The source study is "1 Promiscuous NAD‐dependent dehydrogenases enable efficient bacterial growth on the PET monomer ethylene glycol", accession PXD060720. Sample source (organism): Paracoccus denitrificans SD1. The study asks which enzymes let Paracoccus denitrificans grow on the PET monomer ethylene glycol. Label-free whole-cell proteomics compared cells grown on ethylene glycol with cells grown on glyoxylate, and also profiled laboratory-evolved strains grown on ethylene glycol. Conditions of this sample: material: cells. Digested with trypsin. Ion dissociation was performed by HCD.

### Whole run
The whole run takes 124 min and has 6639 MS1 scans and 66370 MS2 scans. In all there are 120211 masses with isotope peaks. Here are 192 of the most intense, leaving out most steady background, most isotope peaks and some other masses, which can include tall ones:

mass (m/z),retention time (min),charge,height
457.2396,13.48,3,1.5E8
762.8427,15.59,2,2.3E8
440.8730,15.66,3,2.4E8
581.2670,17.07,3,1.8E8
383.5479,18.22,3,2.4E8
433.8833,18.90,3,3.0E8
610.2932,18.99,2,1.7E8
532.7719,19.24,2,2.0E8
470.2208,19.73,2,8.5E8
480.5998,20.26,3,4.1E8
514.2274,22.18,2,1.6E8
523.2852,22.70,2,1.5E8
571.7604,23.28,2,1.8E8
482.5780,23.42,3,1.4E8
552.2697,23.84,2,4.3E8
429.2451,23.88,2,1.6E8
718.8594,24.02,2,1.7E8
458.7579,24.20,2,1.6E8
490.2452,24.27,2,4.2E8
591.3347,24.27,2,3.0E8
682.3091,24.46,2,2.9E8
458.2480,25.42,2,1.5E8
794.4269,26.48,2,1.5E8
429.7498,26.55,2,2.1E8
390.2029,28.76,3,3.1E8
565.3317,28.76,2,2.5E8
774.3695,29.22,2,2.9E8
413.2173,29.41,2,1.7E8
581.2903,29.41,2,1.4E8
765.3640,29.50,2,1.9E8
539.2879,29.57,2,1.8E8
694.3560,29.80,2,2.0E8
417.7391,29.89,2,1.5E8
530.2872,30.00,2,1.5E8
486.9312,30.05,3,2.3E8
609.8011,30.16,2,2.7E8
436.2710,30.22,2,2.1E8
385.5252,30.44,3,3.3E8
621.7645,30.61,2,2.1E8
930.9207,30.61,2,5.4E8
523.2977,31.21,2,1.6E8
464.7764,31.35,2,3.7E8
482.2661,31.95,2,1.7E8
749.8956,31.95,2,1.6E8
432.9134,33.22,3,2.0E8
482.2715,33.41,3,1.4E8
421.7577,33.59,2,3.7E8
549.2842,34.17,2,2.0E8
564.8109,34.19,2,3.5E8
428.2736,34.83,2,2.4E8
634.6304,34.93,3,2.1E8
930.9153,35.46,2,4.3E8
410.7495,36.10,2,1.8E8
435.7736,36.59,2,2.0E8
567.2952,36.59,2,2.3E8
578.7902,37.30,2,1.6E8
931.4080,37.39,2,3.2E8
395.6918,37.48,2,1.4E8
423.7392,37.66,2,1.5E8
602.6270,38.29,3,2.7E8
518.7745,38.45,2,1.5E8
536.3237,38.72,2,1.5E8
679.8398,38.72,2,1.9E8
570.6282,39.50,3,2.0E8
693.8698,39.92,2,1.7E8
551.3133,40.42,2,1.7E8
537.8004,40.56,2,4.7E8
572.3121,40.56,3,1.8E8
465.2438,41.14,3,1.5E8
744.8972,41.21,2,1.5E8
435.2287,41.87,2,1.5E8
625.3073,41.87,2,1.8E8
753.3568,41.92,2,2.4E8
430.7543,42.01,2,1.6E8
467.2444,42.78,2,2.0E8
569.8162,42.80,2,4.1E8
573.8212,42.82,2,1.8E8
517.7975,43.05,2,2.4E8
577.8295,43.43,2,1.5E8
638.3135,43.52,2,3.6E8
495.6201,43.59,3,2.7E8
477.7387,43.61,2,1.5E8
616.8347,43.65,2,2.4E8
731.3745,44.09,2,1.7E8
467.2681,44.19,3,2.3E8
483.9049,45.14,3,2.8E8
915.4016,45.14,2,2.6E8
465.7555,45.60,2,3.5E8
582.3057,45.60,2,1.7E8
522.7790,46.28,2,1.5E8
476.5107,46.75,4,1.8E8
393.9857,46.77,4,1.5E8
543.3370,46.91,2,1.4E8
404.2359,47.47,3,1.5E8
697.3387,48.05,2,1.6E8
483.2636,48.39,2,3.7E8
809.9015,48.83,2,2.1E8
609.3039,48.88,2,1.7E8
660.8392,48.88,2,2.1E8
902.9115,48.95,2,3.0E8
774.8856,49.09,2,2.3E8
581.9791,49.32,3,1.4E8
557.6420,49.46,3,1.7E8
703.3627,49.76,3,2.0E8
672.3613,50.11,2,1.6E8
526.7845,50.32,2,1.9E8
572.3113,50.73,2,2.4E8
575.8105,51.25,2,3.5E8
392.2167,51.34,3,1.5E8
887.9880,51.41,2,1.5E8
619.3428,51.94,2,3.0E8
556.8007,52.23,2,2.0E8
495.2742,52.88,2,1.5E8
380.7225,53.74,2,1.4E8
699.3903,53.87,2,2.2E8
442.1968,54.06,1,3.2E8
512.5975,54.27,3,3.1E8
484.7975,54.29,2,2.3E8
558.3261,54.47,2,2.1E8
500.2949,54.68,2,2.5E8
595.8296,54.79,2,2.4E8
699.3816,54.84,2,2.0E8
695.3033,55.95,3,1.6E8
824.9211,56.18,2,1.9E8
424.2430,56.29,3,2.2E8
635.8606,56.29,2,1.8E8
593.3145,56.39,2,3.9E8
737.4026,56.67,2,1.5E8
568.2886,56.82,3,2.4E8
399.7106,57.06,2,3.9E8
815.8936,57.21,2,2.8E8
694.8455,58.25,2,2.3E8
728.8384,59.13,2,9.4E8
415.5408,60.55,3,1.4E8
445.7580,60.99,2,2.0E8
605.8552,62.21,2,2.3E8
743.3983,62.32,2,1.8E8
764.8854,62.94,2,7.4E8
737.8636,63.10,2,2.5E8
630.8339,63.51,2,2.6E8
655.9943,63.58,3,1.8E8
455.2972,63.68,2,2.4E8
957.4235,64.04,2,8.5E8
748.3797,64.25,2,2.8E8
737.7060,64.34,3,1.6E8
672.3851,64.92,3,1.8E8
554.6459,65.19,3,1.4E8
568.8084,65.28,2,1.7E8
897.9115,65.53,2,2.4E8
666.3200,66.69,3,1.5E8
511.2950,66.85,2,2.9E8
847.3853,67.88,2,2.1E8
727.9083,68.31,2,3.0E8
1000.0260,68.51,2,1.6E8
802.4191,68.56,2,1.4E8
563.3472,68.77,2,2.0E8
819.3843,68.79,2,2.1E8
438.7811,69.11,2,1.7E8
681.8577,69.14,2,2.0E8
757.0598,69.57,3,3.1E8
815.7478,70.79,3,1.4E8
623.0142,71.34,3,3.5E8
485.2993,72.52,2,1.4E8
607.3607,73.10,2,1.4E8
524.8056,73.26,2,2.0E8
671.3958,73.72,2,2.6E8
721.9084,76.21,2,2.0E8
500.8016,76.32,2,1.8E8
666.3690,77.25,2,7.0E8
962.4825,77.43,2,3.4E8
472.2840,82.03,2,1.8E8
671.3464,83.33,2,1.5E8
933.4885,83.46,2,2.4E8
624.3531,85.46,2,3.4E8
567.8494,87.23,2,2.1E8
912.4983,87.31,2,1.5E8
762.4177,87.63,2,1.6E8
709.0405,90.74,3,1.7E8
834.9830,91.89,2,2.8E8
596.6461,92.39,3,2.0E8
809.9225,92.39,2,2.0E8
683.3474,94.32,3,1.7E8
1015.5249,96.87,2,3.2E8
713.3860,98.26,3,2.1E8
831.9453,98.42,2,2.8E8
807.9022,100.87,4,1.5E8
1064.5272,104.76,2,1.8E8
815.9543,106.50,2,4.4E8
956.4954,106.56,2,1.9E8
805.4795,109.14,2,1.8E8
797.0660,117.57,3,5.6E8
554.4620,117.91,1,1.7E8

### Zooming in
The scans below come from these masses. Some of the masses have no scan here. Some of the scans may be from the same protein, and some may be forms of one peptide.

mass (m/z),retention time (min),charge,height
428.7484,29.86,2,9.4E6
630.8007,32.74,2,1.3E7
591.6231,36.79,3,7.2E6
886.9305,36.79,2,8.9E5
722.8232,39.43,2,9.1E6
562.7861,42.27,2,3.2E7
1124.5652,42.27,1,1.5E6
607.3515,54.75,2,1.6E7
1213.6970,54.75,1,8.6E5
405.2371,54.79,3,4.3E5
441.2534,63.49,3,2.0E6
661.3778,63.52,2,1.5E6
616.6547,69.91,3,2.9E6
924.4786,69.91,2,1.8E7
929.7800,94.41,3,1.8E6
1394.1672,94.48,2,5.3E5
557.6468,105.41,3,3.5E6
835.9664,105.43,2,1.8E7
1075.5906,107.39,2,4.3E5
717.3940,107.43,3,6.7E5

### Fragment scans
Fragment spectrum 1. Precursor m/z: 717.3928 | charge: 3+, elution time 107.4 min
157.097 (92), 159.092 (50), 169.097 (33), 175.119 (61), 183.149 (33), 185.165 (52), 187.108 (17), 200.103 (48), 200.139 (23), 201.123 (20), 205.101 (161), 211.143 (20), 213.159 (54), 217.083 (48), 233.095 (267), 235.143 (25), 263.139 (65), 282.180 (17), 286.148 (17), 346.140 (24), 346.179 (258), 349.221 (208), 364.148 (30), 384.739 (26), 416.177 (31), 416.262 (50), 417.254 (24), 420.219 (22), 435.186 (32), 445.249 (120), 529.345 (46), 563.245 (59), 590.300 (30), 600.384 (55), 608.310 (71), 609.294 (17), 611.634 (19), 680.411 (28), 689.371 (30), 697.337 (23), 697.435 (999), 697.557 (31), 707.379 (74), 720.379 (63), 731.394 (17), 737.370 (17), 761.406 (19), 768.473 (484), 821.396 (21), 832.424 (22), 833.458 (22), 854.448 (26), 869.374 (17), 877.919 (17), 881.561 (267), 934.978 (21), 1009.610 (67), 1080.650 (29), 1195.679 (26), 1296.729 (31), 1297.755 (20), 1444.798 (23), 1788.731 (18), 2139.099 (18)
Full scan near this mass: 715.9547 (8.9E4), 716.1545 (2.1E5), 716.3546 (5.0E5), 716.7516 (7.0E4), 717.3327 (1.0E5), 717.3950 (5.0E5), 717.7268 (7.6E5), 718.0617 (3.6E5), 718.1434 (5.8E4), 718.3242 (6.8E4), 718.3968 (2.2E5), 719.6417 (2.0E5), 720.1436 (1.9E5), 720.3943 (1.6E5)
Peptide candidates: {"TMLVYVFTDAQIAPALLQR": 0.99}
Fragment matches:
175.119  y(1) +R
416.262  y(3) +LQ
529.345  y(4) +L
600.384  y(5) +A
697.435  y(6) +P
349.221  y(6)++
768.473  y(7) +A
384.739  y(7)++
881.561  y(8) +I
1009.610  y(9) +Q
1080.650  y(10) +A
1195.679  y(11) +D
1296.729  y(12) +T
233.095  b(2) +TM
346.179  b(3) +L
445.249  b(4) +V
608.310  b(5) +Y
707.379  b(6) +V
854.448  b(7) +F
286.148  y(2)-NH3
680.411  y(6)-NH3
590.300  b(5)-H2O
689.371  b(6)-H2O
205.101  a(2)
417.254  a(4)
169.097  internal AP
185.165  internal LV-CO
200.103  internal AQ
213.159  internal LV
217.083  internal TD
235.143  internal VY-CO
263.139  internal VY
282.180  internal IAP
346.140  internal FTD-H2O
364.148  internal FTD
416.177  internal TDAQ
435.186  internal FTDA

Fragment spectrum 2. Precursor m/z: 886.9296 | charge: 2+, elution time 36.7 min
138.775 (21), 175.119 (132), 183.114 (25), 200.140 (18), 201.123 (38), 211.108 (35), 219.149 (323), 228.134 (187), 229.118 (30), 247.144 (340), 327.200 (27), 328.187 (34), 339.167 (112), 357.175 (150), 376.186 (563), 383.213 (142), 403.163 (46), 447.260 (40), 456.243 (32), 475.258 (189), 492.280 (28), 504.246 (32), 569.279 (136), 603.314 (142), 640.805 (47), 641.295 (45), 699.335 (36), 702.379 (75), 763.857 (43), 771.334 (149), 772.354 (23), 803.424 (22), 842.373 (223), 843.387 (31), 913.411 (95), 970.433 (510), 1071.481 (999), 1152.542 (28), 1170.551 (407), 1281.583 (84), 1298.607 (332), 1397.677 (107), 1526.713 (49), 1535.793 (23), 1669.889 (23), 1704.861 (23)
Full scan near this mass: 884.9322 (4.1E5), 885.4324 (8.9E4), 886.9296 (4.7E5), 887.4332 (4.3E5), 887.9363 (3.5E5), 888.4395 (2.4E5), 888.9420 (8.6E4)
Peptide candidates: {"FVEVQVTGAASDADAHR": 0.99}
Fragment matches:
175.119  y(1) +R
383.213  y(3) +AH
569.279  y(5) +AD
771.334  y(7) +SD
842.373  y(8) +A
913.411  y(9) +A
970.433  y(10) +G
1071.481  y(11) +T
1170.551  y(12) +V
1298.607  y(13) +Q
1397.677  y(14) +V
699.335  y(14)++
1526.713  y(15) +E
763.857  y(15)++
247.144  b(2) +FV
376.186  b(3) +E
475.258  b(4) +V
603.314  b(5) +Q
702.379  b(6) +V
803.424  b(7) +T
1152.542  y(12)-H2O
1281.583  y(13)-NH3
640.805  y(13)-H2O++
641.295  y(13)-NH3++
219.149  a(2)
447.260  a(4)
183.114  internal VT-H2O
200.140  internal VQ-CO
201.123  internal VT
211.108  internal VE-H2O
228.134  internal VQ
229.118  internal VE
327.200  internal VQV
328.187  internal VEV
339.167  internal EVQ-H2O
357.175  internal EVQ
456.243  internal VEVQ

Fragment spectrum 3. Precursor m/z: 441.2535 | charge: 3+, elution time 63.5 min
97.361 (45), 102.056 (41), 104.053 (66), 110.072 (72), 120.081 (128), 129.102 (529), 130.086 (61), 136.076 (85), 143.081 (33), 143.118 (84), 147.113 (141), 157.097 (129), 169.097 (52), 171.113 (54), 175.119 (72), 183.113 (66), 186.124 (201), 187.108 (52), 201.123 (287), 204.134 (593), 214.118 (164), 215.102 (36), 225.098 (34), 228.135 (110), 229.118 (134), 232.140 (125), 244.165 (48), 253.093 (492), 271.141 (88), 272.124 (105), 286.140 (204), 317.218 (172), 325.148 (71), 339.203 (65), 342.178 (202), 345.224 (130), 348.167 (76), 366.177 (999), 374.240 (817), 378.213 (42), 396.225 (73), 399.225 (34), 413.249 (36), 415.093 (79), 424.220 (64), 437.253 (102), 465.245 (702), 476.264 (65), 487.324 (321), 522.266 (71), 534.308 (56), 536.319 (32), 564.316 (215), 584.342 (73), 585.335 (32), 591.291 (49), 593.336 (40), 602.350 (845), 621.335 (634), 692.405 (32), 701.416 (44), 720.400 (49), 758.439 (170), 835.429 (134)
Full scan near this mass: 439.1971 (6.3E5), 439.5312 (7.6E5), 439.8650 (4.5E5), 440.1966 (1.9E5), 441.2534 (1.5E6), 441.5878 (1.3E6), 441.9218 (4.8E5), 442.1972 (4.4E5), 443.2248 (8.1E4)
Peptide candidates: {"DHLVVGVDLGLGK": 0.99}
Fragment matches:
147.113  y(1) +K
204.134  y(2) +G
317.218  y(3) +L
374.240  y(4) +G
487.324  y(5) +L
244.165  y(5)++
602.350  y(6) +D
701.416  y(7) +V
758.439  y(8) +G
253.093  b(2) +DH
366.177  b(3) +L
465.245  b(4) +V
564.316  b(5) +V
621.335  b(6) +G
720.400  b(7) +V
835.429  b(8) +D
129.102  y(1)-H2O
130.086  y(1)-NH3
186.124  y(2)-H2O
187.108  y(2)-NH3
584.342  y(6)-H2O
348.167  b(3)-H2O
225.098  a(2)
437.253  a(4)
536.319  a(5)
692.405  a(7)
143.118  internal LG-CO
157.097  internal VG
171.113  internal LG
201.123  internal DL-CO
215.102  internal VD
228.135  internal GLG
229.118  internal DL
272.124  internal GVD
286.140  internal DLG
399.225  internal DLGL
110.072  immonium H

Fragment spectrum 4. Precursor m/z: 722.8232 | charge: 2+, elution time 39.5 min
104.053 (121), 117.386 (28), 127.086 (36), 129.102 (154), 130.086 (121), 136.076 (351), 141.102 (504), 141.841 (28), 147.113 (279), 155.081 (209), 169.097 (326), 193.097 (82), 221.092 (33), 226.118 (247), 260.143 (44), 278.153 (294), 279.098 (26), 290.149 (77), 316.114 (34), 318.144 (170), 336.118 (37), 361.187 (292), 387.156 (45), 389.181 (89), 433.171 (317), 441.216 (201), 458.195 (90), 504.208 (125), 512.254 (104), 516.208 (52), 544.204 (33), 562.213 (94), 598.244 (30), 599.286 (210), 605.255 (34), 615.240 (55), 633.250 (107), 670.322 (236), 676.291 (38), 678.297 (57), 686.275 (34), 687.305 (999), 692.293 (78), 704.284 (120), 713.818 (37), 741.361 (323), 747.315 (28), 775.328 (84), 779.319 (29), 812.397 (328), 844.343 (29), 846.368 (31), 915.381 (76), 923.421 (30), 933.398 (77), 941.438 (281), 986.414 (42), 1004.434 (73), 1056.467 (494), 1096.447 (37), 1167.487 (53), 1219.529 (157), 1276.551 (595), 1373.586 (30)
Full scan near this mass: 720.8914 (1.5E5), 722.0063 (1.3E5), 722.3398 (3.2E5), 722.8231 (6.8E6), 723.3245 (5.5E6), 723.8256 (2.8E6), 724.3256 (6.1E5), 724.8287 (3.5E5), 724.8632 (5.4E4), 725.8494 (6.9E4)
Peptide candidates: {"APGYDEAAASAYMK": 0.99}
Fragment matches:
147.113  y(1) +K
278.153  y(2) +M
441.216  y(3) +Y
512.254  y(4) +A
599.286  y(5) +S
670.322  y(6) +A
741.361  y(7) +A
812.397  y(8) +A
941.438  y(9) +E
1056.467  y(10) +D
1219.529  y(11) +Y
1276.551  y(12) +G
687.305  y(13)++ +P
169.097  b(2) +AP
226.118  b(3) +G
389.181  b(4) +Y
504.208  b(5) +D
633.250  b(6) +E
704.284  b(7) +A
775.328  b(8) +A
846.368  b(9) +A
933.398  b(10) +S
1004.434  b(11) +A
1167.487  b(12) +Y
129.102  y(1)-H2O
130.086  y(1)-NH3
260.143  y(2)-H2O
923.421  y(9)-H2O
678.297  y(13)-H2O++
615.240  b(6)-H2O
686.275  b(7)-H2O
915.381  b(10)-H2O
986.414  b(11)-H2O
141.102  a(2)
361.187  a(4)
605.255  a(6)
676.291  a(7)
713.818  parent-H2O++
127.086  internal PG-CO
155.081  internal PG
193.097  internal GY-CO
221.092  internal GY
279.098  internal YD
316.114  internal DEA
318.144  internal PGY
336.118  internal GYD
433.171  internal PGYD
562.213  internal PGYDE
104.053  immonium M
136.076  immonium Y

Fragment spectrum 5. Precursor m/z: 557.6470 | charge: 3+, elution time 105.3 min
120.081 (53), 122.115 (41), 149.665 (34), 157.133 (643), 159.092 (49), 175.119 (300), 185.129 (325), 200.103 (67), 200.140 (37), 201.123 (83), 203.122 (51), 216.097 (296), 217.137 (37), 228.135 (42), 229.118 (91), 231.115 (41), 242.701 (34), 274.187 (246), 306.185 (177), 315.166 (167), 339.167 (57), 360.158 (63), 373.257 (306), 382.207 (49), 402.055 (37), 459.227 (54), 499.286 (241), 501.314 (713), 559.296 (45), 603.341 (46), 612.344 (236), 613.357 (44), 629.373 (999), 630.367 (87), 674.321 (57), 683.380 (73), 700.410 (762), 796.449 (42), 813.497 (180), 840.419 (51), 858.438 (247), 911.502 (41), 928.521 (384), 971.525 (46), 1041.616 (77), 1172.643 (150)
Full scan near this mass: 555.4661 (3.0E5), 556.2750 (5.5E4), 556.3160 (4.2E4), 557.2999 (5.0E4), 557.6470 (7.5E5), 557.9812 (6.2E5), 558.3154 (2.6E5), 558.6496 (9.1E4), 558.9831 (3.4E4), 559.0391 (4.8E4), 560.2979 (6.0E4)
Peptide candidates: {"ALSQVMLDLAQQVVR": 0.99}
Fragment matches:
175.119  y(1) +R
274.187  y(2) +V
373.257  y(3) +V
501.314  y(4) +Q
629.373  y(5) +Q
700.410  y(6) +A
813.497  y(7) +L
928.521  y(8) +D
1172.643  y(10) +ML
185.129  b(2) +AL
499.286  b(5) +SQV
858.438  b(8) +MLD
971.525  b(9) +L
612.344  y(5)-NH3
683.380  y(6)-NH3
911.502  y(8)-NH3
382.207  b(4)-H2O
157.133  a(2)
200.103  internal AQ
200.140  internal QV-CO
201.123  internal LS
203.122  internal VM-CO
216.097  internal SQ
228.135  internal QV
229.118  internal LD
231.115  internal VM
315.166  internal SQV
360.158  internal MLD
459.227  internal VMLD

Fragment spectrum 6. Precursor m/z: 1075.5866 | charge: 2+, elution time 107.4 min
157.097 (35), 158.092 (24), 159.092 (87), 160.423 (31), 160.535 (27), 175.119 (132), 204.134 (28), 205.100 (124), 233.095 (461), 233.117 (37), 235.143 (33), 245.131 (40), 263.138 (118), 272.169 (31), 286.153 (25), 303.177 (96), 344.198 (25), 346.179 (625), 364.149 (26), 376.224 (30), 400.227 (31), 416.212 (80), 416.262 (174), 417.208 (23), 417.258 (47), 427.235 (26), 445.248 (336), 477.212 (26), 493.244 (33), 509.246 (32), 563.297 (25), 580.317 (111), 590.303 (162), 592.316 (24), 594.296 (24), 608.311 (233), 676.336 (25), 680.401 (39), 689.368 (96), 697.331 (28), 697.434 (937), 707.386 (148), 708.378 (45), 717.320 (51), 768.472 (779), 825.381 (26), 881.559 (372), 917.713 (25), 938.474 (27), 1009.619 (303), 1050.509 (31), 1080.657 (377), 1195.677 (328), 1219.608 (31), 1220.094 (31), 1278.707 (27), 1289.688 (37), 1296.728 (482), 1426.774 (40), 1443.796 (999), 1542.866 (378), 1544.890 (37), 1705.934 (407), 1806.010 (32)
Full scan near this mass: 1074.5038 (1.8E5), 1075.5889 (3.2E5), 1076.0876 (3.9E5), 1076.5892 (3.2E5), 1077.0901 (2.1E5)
The same neutral mass as scan 1, at another charge and at about the same time. The peaks in common include that scan's y(3), y(6), y(7), y(8), y(9), y(10), y(11) and y(12).
Peptide candidates: {"TMLVYVFTDAQIAPALLQR": 0.99}
Fragment matches:
175.119  y(1) +R
303.177  y(2) +Q
416.262  y(3) +L
697.434  y(6) +PAL
768.472  y(7) +A
881.559  y(8) +I
1009.619  y(9) +Q
1080.657  y(10) +A
1195.677  y(11) +D
1296.728  y(12) +T
1443.796  y(13) +F
1542.866  y(14) +V
1705.934  y(15) +Y
233.095  b(2) +TM
346.179  b(3) +L
445.248  b(4) +V
608.311  b(5) +Y
707.386  b(6) +V
158.092  y(1)-NH3
286.153  y(2)-NH3
1278.707  y(12)-H2O
1426.774  y(13)-NH3
427.235  b(4)-H2O
590.303  b(5)-H2O
689.368  b(6)-H2O
205.100  a(2)
580.317  a(5)
235.143  internal VY-CO
245.131  internal ML
263.138  internal VY
344.198  internal MLV
364.149  internal FTD
376.224  internal LVY

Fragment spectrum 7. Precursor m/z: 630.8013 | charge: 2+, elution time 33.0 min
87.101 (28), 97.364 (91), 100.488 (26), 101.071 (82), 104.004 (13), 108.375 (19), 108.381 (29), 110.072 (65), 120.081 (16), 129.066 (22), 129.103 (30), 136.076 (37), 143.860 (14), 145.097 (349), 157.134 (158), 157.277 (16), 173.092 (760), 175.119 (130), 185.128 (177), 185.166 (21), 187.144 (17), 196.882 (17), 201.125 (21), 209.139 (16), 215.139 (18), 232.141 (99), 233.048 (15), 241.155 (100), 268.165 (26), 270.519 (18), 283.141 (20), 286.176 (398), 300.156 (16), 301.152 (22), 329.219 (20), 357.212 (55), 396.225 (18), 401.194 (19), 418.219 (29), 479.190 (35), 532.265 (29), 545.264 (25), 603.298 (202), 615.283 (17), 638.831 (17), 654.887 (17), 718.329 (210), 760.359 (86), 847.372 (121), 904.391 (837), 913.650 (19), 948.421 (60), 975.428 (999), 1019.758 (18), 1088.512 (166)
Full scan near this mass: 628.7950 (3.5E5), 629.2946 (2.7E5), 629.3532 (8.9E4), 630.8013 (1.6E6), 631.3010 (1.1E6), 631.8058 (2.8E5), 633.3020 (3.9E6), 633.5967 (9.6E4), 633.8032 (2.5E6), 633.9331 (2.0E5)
Peptide candidates: {"TAIAGEDANWGR": 0.99}
Fragment matches:
175.119  y(1) +R
232.141  y(2) +G
418.219  y(3) +W
532.265  y(4) +N
603.298  y(5) +A
718.329  y(6) +D
847.372  y(7) +E
904.391  y(8) +G
975.428  y(9) +A
1088.512  y(10) +I
173.092  b(2) +TA
286.176  b(3) +I
357.212  b(4) +A
401.194  y(3)-NH3
268.165  b(3)-H2O
396.225  b(5)-H2O
145.097  a(2)
329.219  a(4)
101.071  internal AG-CO
129.066  internal AG
157.134  internal AI-CO
185.128  internal AI

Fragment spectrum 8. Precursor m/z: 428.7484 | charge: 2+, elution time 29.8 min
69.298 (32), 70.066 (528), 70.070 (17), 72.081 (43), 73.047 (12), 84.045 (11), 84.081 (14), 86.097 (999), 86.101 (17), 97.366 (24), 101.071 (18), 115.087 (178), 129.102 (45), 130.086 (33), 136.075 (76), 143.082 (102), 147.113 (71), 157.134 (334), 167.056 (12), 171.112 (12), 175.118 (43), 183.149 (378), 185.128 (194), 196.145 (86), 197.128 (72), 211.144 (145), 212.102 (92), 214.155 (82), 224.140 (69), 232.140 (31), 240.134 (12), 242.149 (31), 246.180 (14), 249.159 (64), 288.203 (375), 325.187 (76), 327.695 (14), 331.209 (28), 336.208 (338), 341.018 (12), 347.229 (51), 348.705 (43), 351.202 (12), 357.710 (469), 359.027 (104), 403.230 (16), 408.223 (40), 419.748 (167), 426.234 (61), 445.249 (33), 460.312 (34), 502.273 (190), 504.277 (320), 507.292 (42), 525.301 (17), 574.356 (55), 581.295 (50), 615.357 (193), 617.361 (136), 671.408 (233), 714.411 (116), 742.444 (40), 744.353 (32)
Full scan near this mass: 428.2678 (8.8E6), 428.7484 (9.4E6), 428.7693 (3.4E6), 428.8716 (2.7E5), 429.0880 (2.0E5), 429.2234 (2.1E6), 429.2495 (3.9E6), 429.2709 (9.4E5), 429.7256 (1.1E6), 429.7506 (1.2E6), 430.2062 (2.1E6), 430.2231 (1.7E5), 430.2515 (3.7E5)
Peptide candidates: {"AAPITDLR": 0.99}
Fragment matches:
175.118  y(1) +R
288.203  y(2) +L
403.230  y(3) +D
504.277  y(4) +T
617.361  y(5) +I
714.411  y(6) +P
357.710  y(6)++
143.082  b(2) +AA
240.134  b(3) +P
348.705  y(6)-H2O++
115.087  a(2)
183.149  internal PI-CO
211.144  internal PI
70.066  immonium P
86.097  immonium L/I
Likely also present: QLLGNVGR (2+, m/z 428.75): y(2) 232.140, b(2) 242.149, y(3) 331.209, y(4) 445.249, y(5) 502.273, y(6) 615.357

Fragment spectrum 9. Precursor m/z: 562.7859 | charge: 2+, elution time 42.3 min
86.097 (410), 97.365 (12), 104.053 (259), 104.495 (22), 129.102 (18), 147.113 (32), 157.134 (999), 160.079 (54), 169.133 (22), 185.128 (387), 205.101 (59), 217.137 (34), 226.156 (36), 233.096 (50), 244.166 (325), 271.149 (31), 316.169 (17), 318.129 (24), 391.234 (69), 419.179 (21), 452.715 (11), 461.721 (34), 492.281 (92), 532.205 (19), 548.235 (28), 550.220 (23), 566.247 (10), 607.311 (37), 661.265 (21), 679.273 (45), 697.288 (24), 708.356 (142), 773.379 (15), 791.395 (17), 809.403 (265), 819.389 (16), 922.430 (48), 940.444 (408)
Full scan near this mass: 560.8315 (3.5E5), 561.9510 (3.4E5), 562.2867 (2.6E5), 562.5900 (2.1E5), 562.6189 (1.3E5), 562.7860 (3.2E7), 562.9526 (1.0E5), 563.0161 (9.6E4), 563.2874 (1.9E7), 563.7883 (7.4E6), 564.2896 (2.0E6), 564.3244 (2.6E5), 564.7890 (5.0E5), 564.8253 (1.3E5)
Peptide candidates: {"AIMTTDTFPK": 0.99}
Fragment matches:
147.113  y(1) +K
244.166  y(2) +P
391.234  y(3) +F
492.281  y(4) +T
607.311  y(5) +D
708.356  y(6) +T
809.403  y(7) +T
940.444  y(8) +M
185.128  b(2) +AI
316.169  b(3) +M
129.102  y(1)-H2O
226.156  y(2)-H2O
791.395  y(7)-H2O
922.430  y(8)-H2O
461.721  y(8)-H2O++
157.134  a(2)
205.101  internal MT-CO
233.096  internal MT
318.129  internal TTD
419.179  internal TTDT
86.097  immonium L/I
104.053  immonium M

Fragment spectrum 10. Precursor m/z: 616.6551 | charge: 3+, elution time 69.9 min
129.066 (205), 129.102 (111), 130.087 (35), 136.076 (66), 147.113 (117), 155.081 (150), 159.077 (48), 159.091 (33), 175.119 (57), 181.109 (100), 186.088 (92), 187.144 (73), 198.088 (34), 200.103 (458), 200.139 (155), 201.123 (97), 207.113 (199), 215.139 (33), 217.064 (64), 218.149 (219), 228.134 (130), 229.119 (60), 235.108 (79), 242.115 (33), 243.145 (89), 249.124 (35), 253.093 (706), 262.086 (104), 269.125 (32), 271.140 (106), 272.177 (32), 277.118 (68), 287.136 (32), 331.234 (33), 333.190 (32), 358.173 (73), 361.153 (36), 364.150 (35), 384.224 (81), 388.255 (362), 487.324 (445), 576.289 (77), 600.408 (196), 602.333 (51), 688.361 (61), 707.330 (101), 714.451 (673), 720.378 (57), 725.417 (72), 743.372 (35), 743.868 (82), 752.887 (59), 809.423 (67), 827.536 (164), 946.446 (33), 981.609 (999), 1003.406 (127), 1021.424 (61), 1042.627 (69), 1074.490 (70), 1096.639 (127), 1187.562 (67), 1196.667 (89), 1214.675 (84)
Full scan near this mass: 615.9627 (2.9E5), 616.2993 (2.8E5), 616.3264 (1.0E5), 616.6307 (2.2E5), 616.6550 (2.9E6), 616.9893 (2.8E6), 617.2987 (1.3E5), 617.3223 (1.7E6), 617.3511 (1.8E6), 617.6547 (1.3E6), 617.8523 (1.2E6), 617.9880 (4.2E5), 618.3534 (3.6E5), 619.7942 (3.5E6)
Peptide candidates: {"GAAASFEGDGGTINIVGIAK": 0.99}
Fragment matches:
147.113  y(1) +K
218.149  y(2) +A
331.234  y(3) +I
388.255  y(4) +G
487.324  y(5) +V
600.408  y(6) +I
714.451  y(7) +N
827.536  y(8) +I
1042.627  y(11) +GGT
1214.675  y(13) +GD
129.066  b(2) +GA
200.103  b(3) +A
271.140  b(4) +A
358.173  b(5) +S
1021.424  b(12)
129.102  y(1)-H2O
130.087  y(1)-NH3
200.139  y(2)-H2O
201.123  y(2)-NH3
1196.667  y(13)-H2O
1003.406  b(12)-H2O
243.145  a(4)
159.077  internal AS
187.144  internal TI-CO
207.113  internal SF-CO
215.139  internal TI
228.134  internal IN
235.108  internal SF
249.124  internal FE-CO
277.118  internal FE
364.150  internal SFE
384.224  internal NIVG

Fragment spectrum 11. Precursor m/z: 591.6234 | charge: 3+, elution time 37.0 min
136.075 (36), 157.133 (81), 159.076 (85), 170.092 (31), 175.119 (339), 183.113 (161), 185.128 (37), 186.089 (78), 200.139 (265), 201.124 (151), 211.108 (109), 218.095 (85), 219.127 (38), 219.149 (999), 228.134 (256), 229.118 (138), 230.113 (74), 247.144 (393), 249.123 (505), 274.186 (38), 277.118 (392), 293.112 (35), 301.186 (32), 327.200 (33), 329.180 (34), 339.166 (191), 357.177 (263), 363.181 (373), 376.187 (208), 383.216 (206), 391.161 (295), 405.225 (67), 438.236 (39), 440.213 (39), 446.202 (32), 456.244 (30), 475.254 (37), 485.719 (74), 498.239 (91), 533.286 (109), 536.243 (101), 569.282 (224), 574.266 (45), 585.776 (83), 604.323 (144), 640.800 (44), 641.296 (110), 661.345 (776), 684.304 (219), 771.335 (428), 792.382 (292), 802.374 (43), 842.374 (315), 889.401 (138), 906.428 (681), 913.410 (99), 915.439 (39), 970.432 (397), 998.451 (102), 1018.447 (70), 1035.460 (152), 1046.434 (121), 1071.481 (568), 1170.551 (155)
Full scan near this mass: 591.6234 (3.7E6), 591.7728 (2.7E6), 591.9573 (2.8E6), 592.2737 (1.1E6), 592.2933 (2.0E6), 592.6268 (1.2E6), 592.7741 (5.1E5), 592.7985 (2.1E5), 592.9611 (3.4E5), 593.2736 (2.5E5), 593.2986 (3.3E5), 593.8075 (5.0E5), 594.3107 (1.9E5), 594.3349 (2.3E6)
Same neutral mass as scan 2, at another charge and at about the same time. The peaks in common include that scan's y(3), y(5), y(7), y(8), y(9), y(10), y(11) and y(12).
Peptide candidates: {"FVEVQVTGAASDADAHR": 0.99}
Fragment matches:
175.119  y(1) +R
383.216  y(3) +AH
498.239  y(4) +D
569.282  y(5) +A
684.304  y(6) +D
771.335  y(7) +S
842.374  y(8) +A
913.410  y(9) +A
970.432  y(10) +G
485.719  y(10)++
1071.481  y(11) +T
536.243  y(11)++
1170.551  y(12) +V
585.776  y(12)++
247.144  b(2) +FV
376.187  b(3) +E
475.254  b(4) +V
640.800  y(13)-H2O++
641.296  y(13)-NH3++
219.149  a(2)
159.076  internal TG
183.113  internal VT-H2O
200.139  internal VQ-CO
201.124  internal VT
211.108  internal VE-H2O
228.134  internal VQ
229.118  internal VE
230.113  internal TGA
327.200  internal VQV
329.180  internal QVT
339.166  internal EVQ-H2O
357.177  internal EVQ
456.244  internal VEVQ

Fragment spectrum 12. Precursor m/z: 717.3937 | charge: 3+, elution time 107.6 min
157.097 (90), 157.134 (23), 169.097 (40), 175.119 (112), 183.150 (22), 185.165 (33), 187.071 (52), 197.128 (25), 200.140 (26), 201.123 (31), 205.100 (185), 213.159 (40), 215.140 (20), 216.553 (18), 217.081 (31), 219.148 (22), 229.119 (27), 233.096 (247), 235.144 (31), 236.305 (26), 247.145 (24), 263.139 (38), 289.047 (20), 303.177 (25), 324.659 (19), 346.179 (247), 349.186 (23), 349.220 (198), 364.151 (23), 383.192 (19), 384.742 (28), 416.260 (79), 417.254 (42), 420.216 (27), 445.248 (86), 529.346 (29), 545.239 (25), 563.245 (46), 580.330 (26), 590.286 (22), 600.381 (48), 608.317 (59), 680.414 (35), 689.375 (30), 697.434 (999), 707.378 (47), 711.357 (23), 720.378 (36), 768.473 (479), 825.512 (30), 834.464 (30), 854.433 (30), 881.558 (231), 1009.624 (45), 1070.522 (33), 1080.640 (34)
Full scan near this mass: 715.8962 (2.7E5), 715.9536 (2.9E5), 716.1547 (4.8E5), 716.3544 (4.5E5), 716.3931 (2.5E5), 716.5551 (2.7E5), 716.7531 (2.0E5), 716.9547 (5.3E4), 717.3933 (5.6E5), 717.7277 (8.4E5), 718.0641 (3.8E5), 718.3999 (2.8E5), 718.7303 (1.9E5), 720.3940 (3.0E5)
Same neutral mass as scan 6, at another charge and at about the same time. Recurring here: scan 6's y(1), y(2), y(3), y(6), y(7), y(8), y(9) and y(10).
Peptide candidates: {"TMLVYVFTDAQIAPALLQR": 0.99}
Fragment matches:
175.119  y(1) +R
303.177  y(2) +Q
416.260  y(3) +L
529.346  y(4) +L
600.381  y(5) +A
697.434  y(6) +P
349.220  y(6)++
768.473  y(7) +A
384.742  y(7)++
881.558  y(8) +I
1009.624  y(9) +Q
1080.640  y(10) +A
233.096  b(2) +TM
346.179  b(3) +L
445.248  b(4) +V
608.317  b(5) +Y
707.378  b(6) +V
1070.522  b(9) +FTD
680.414  y(6)-NH3
689.375  b(6)-H2O
205.100  a(2)
417.254  a(4)
169.097  internal AP
185.165  internal LV-CO
187.071  internal DA
213.159  internal LV
217.081  internal TD
219.148  internal VF-CO
235.144  internal VY-CO
247.145  internal VF
263.139  internal VY
364.151  internal FTD

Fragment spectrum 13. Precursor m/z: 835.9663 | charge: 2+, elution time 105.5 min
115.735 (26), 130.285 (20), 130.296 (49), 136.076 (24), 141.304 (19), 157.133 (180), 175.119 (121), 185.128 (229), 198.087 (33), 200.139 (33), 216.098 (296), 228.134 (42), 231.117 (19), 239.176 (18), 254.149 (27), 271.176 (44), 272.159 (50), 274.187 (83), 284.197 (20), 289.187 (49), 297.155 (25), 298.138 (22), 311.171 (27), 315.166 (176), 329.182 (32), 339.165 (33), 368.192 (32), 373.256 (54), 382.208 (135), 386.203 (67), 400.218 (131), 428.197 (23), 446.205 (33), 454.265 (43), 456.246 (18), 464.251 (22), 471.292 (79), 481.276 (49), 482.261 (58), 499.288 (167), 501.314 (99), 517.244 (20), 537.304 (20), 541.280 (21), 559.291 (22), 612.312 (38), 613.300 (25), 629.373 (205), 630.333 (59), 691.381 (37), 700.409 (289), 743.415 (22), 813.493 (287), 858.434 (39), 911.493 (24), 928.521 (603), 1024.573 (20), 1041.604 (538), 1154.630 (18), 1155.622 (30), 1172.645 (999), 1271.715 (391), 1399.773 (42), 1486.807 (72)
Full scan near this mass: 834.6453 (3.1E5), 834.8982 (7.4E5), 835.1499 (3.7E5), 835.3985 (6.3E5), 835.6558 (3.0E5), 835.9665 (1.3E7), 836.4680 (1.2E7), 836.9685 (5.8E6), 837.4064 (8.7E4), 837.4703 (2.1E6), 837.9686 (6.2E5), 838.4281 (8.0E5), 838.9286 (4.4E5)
Same neutral mass as scan 5, at another charge and at about the same time. The peaks in common include scan 5's y(2), y(3), y(4), y(5), y(6), y(7), y(8) and y(10).
Peptide candidates: {"ALSQVMLDLAQQVVR": 0.99}
Fragment matches:
175.119  y(1) +R
274.187  y(2) +V
373.256  y(3) +V
501.314  y(4) +Q
629.373  y(5) +Q
700.409  y(6) +A
813.493  y(7) +L
928.521  y(8) +D
1041.604  y(9) +L
1172.645  y(10) +M
1271.715  y(11) +V
1399.773  y(12) +Q
1486.807  y(13) +S
185.128  b(2) +AL
272.159  b(3) +S
400.218  b(4) +Q
499.288  b(5) +V
630.333  b(6) +M
743.415  b(7) +L
858.434  b(8) +D
911.493  y(8)-NH3
456.246  y(8)-NH3++
1024.573  y(9)-NH3
1154.630  y(10)-H2O
1155.622  y(10)-NH3
691.381  y(12)-H2O++
254.149  b(3)-H2O
382.208  b(4)-H2O
481.276  b(5)-H2O
482.261  b(5)-NH3
612.312  b(6)-H2O
613.300  b(6)-NH3
157.133  a(2)
471.292  a(5)
198.087  internal SQ-H2O
200.139  internal QV-CO
216.098  internal SQ
228.134  internal QV
231.117  internal VM
297.155  internal SQV-H2O
311.171  internal LSQ-H2O
315.166  internal SQV
329.182  internal LSQ
446.205  internal SQVM

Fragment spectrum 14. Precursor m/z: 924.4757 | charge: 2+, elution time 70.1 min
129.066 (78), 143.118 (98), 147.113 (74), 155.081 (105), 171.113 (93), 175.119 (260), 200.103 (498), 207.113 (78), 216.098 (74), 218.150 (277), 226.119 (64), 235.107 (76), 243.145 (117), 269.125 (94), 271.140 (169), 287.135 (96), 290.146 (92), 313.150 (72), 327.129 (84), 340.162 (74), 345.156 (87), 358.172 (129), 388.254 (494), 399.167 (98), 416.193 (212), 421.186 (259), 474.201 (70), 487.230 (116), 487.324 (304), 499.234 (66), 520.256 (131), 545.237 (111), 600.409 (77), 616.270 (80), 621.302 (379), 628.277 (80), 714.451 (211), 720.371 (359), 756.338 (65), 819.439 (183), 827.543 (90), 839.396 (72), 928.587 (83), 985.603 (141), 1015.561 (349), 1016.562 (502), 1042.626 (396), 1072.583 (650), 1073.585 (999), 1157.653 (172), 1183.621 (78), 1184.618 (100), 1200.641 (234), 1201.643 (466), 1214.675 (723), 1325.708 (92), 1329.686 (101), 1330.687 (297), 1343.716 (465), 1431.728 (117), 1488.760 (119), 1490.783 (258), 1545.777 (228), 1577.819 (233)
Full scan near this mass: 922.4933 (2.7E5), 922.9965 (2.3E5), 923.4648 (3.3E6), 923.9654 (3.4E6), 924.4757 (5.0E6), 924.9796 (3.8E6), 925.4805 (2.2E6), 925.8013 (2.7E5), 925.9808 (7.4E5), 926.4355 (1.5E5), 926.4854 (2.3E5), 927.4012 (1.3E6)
Same neutral mass as scan 10, in a different charge state and at about the same time. Recurring here: scan 10's y(2), y(4), y(5), y(6), y(7), y(8), y(11) and y(13).
Peptide candidates: {"GAAASFEGDGGTINIVGIAK": 0.99}
Fragment matches:
147.113  y(1) +K
218.150  y(2) +A
388.254  y(4) +GI
487.324  y(5) +V
600.409  y(6) +I
714.451  y(7) +N
827.543  y(8) +I
928.587  y(9) +T
985.603  y(10) +G
1042.626  y(11) +G
1157.653  y(12) +D
1214.675  y(13) +G
1343.716  y(14) +E
1490.783  y(15) +F
1577.819  y(16) +S
129.066  b(2) +GA
200.103  b(3) +A
271.140  b(4) +A
358.172  b(5) +S
1325.708  y(14)-H2O
340.162  b(5)-H2O
487.230  b(6)-H2O
616.270  b(7)-H2O
243.145  a(4)
207.113  internal SF-CO
216.098  internal GGT
235.107  internal SF
Likely also present: GLMGGTEQGPVVVTVMDR (2+, m/z 923.46): b(2) 171.113, y(1) 175.119, y(2) 290.146, y(3) 421.186, y(4) 520.256, y(5) 621.302, y(6) 720.371, y(7) 819.439, y(9) 1015.561, y(10) 1072.583, y(11) 1200.641, y(12) 1329.686

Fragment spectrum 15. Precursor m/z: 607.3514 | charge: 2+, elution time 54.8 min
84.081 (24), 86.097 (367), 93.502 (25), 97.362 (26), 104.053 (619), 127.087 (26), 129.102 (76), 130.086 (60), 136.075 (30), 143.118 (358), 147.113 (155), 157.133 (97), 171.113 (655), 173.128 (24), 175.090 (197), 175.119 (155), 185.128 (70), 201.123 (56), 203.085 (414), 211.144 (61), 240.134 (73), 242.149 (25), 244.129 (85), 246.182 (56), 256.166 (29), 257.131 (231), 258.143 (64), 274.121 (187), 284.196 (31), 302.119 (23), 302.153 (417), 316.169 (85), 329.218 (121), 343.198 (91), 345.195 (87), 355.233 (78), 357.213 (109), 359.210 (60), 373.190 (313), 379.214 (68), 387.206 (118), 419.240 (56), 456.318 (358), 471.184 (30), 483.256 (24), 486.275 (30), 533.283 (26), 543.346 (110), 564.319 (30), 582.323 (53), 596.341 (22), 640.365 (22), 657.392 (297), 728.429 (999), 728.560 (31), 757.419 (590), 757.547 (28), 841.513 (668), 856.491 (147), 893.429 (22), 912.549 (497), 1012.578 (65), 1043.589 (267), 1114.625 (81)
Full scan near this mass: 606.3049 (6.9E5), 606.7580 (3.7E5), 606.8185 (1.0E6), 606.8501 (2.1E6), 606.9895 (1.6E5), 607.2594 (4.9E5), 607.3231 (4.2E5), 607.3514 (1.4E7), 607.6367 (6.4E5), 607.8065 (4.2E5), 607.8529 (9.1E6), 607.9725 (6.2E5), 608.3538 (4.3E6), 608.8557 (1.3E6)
Peptide candidates: {"VAMAIANSPLVK": 0.99}
Fragment matches:
147.113  y(1) +K
246.182  y(2) +V
456.318  y(4) +PL
543.346  y(5) +S
657.392  y(6) +N
728.429  y(7) +A
841.513  y(8) +I
912.549  y(9) +A
1043.589  y(10) +M
1114.625  y(11) +A
171.113  b(2) +VA
302.153  b(3) +M
373.190  b(4) +A
486.275  b(5) +I
129.102  y(1)-H2O
130.086  y(1)-NH3
640.365  y(6)-NH3
143.118  a(2)
345.195  a(4)
157.133  internal AI-CO
175.090  internal AM-CO
185.128  internal AI
203.085  internal AM
211.144  internal PL
256.166  internal AIA
274.121  internal AMA
316.169  internal MAI
387.206  internal AMAI
84.081  immonium K-NH3
86.097  immonium L/I
104.053  immonium M

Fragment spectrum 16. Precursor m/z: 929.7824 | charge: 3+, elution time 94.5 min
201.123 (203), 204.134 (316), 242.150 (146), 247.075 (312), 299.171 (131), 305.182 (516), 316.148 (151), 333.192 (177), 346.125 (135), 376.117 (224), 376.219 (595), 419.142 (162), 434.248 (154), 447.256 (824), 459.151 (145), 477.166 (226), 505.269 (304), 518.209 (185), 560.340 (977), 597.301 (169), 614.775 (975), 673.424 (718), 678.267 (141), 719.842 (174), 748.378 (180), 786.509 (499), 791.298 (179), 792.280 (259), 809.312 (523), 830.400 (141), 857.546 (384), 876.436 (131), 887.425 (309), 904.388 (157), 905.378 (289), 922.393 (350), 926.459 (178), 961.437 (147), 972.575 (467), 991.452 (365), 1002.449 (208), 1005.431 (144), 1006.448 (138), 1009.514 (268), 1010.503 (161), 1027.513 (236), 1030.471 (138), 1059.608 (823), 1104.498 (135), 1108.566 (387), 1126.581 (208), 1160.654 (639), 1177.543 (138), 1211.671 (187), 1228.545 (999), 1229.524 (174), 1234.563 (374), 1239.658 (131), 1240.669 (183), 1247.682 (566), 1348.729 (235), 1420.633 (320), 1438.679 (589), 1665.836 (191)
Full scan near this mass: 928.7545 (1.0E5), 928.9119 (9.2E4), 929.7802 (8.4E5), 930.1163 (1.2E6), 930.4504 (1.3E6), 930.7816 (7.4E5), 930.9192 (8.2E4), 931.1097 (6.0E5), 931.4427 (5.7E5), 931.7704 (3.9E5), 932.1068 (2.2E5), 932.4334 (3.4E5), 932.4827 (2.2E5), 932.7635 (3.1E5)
Peptide candidates: {"MDETFNAITVDSDTSTSDALILAATGK": 0.99}
Fragment matches:
204.134  y(2) +GK
305.182  y(3) +T
376.219  y(4) +A
447.256  y(5) +A
560.340  y(6) +L
673.424  y(7) +I
786.509  y(8) +L
857.546  y(9) +A
972.575  y(10) +D
1059.608  y(11) +S
1160.654  y(12) +T
1247.682  y(13) +S
1348.729  y(14) +T
247.075  b(2) +MD
376.117  b(3) +E
477.166  b(4) +T
809.312  b(7) +FNA
922.393  b(8) +I
459.151  b(4)-H2O
791.298  b(7)-H2O
792.280  b(7)-NH3
904.388  b(8)-H2O
905.378  b(8)-NH3
1005.431  b(9)-H2O
1104.498  b(10)-H2O
201.123  internal TV
299.171  internal NAI
316.148  internal TVD
346.125  internal DET
419.142  internal DSDT

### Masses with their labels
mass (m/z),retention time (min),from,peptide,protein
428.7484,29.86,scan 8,AAPITDLR,argJ
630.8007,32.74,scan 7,TAIAGEDANWGR,argJ
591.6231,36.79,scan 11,FVEVQVTGAASDADAHR,argJ
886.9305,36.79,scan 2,FVEVQVTGAASDADAHR,argJ
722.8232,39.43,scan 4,APGYDEAAASAYMK,argJ
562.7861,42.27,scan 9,AIMTTDTFPK,argJ
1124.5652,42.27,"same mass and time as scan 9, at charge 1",AIMTTDTFPK,argJ
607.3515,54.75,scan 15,VAMAIANSPLVK,argJ
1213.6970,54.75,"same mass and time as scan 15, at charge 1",VAMAIANSPLVK,argJ
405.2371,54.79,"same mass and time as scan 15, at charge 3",VAMAIANSPLVK,argJ
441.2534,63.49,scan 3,DHLVVGVDLGLGK,argJ
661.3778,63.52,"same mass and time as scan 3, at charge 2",DHLVVGVDLGLGK,argJ
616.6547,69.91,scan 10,GAAASFEGDGGTINIVGIAK,argJ
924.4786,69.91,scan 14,GAAASFEGDGGTINIVGIAK,argJ
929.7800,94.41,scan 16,MDETFNAITVDSDTSTSDALILAATGK,argJ
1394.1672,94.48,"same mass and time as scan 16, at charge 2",MDETFNAITVDSDTSTSDALILAATGK,argJ
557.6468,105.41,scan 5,ALSQVMLDLAQQVVR,argJ
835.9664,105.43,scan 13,ALSQVMLDLAQQVVR,argJ
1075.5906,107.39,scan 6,TMLVYVFTDAQIAPALLQR,argJ
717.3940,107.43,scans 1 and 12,TMLVYVFTDAQIAPALLQR,argJ

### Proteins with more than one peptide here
- Scans 1, 2, 3, 4, 5, 6, 7, 8, 9, 10, 11, 12, 13, 14, 15 and 16: 11 peptides of Arginine biosynthesis bifunctional protein ArgJ (argJ, A1B590). These scans cover residues 210-239, 250-268, 274-300, 303-310, 320-334, 342-382, 415-428 and 430-442 of its 465 residues.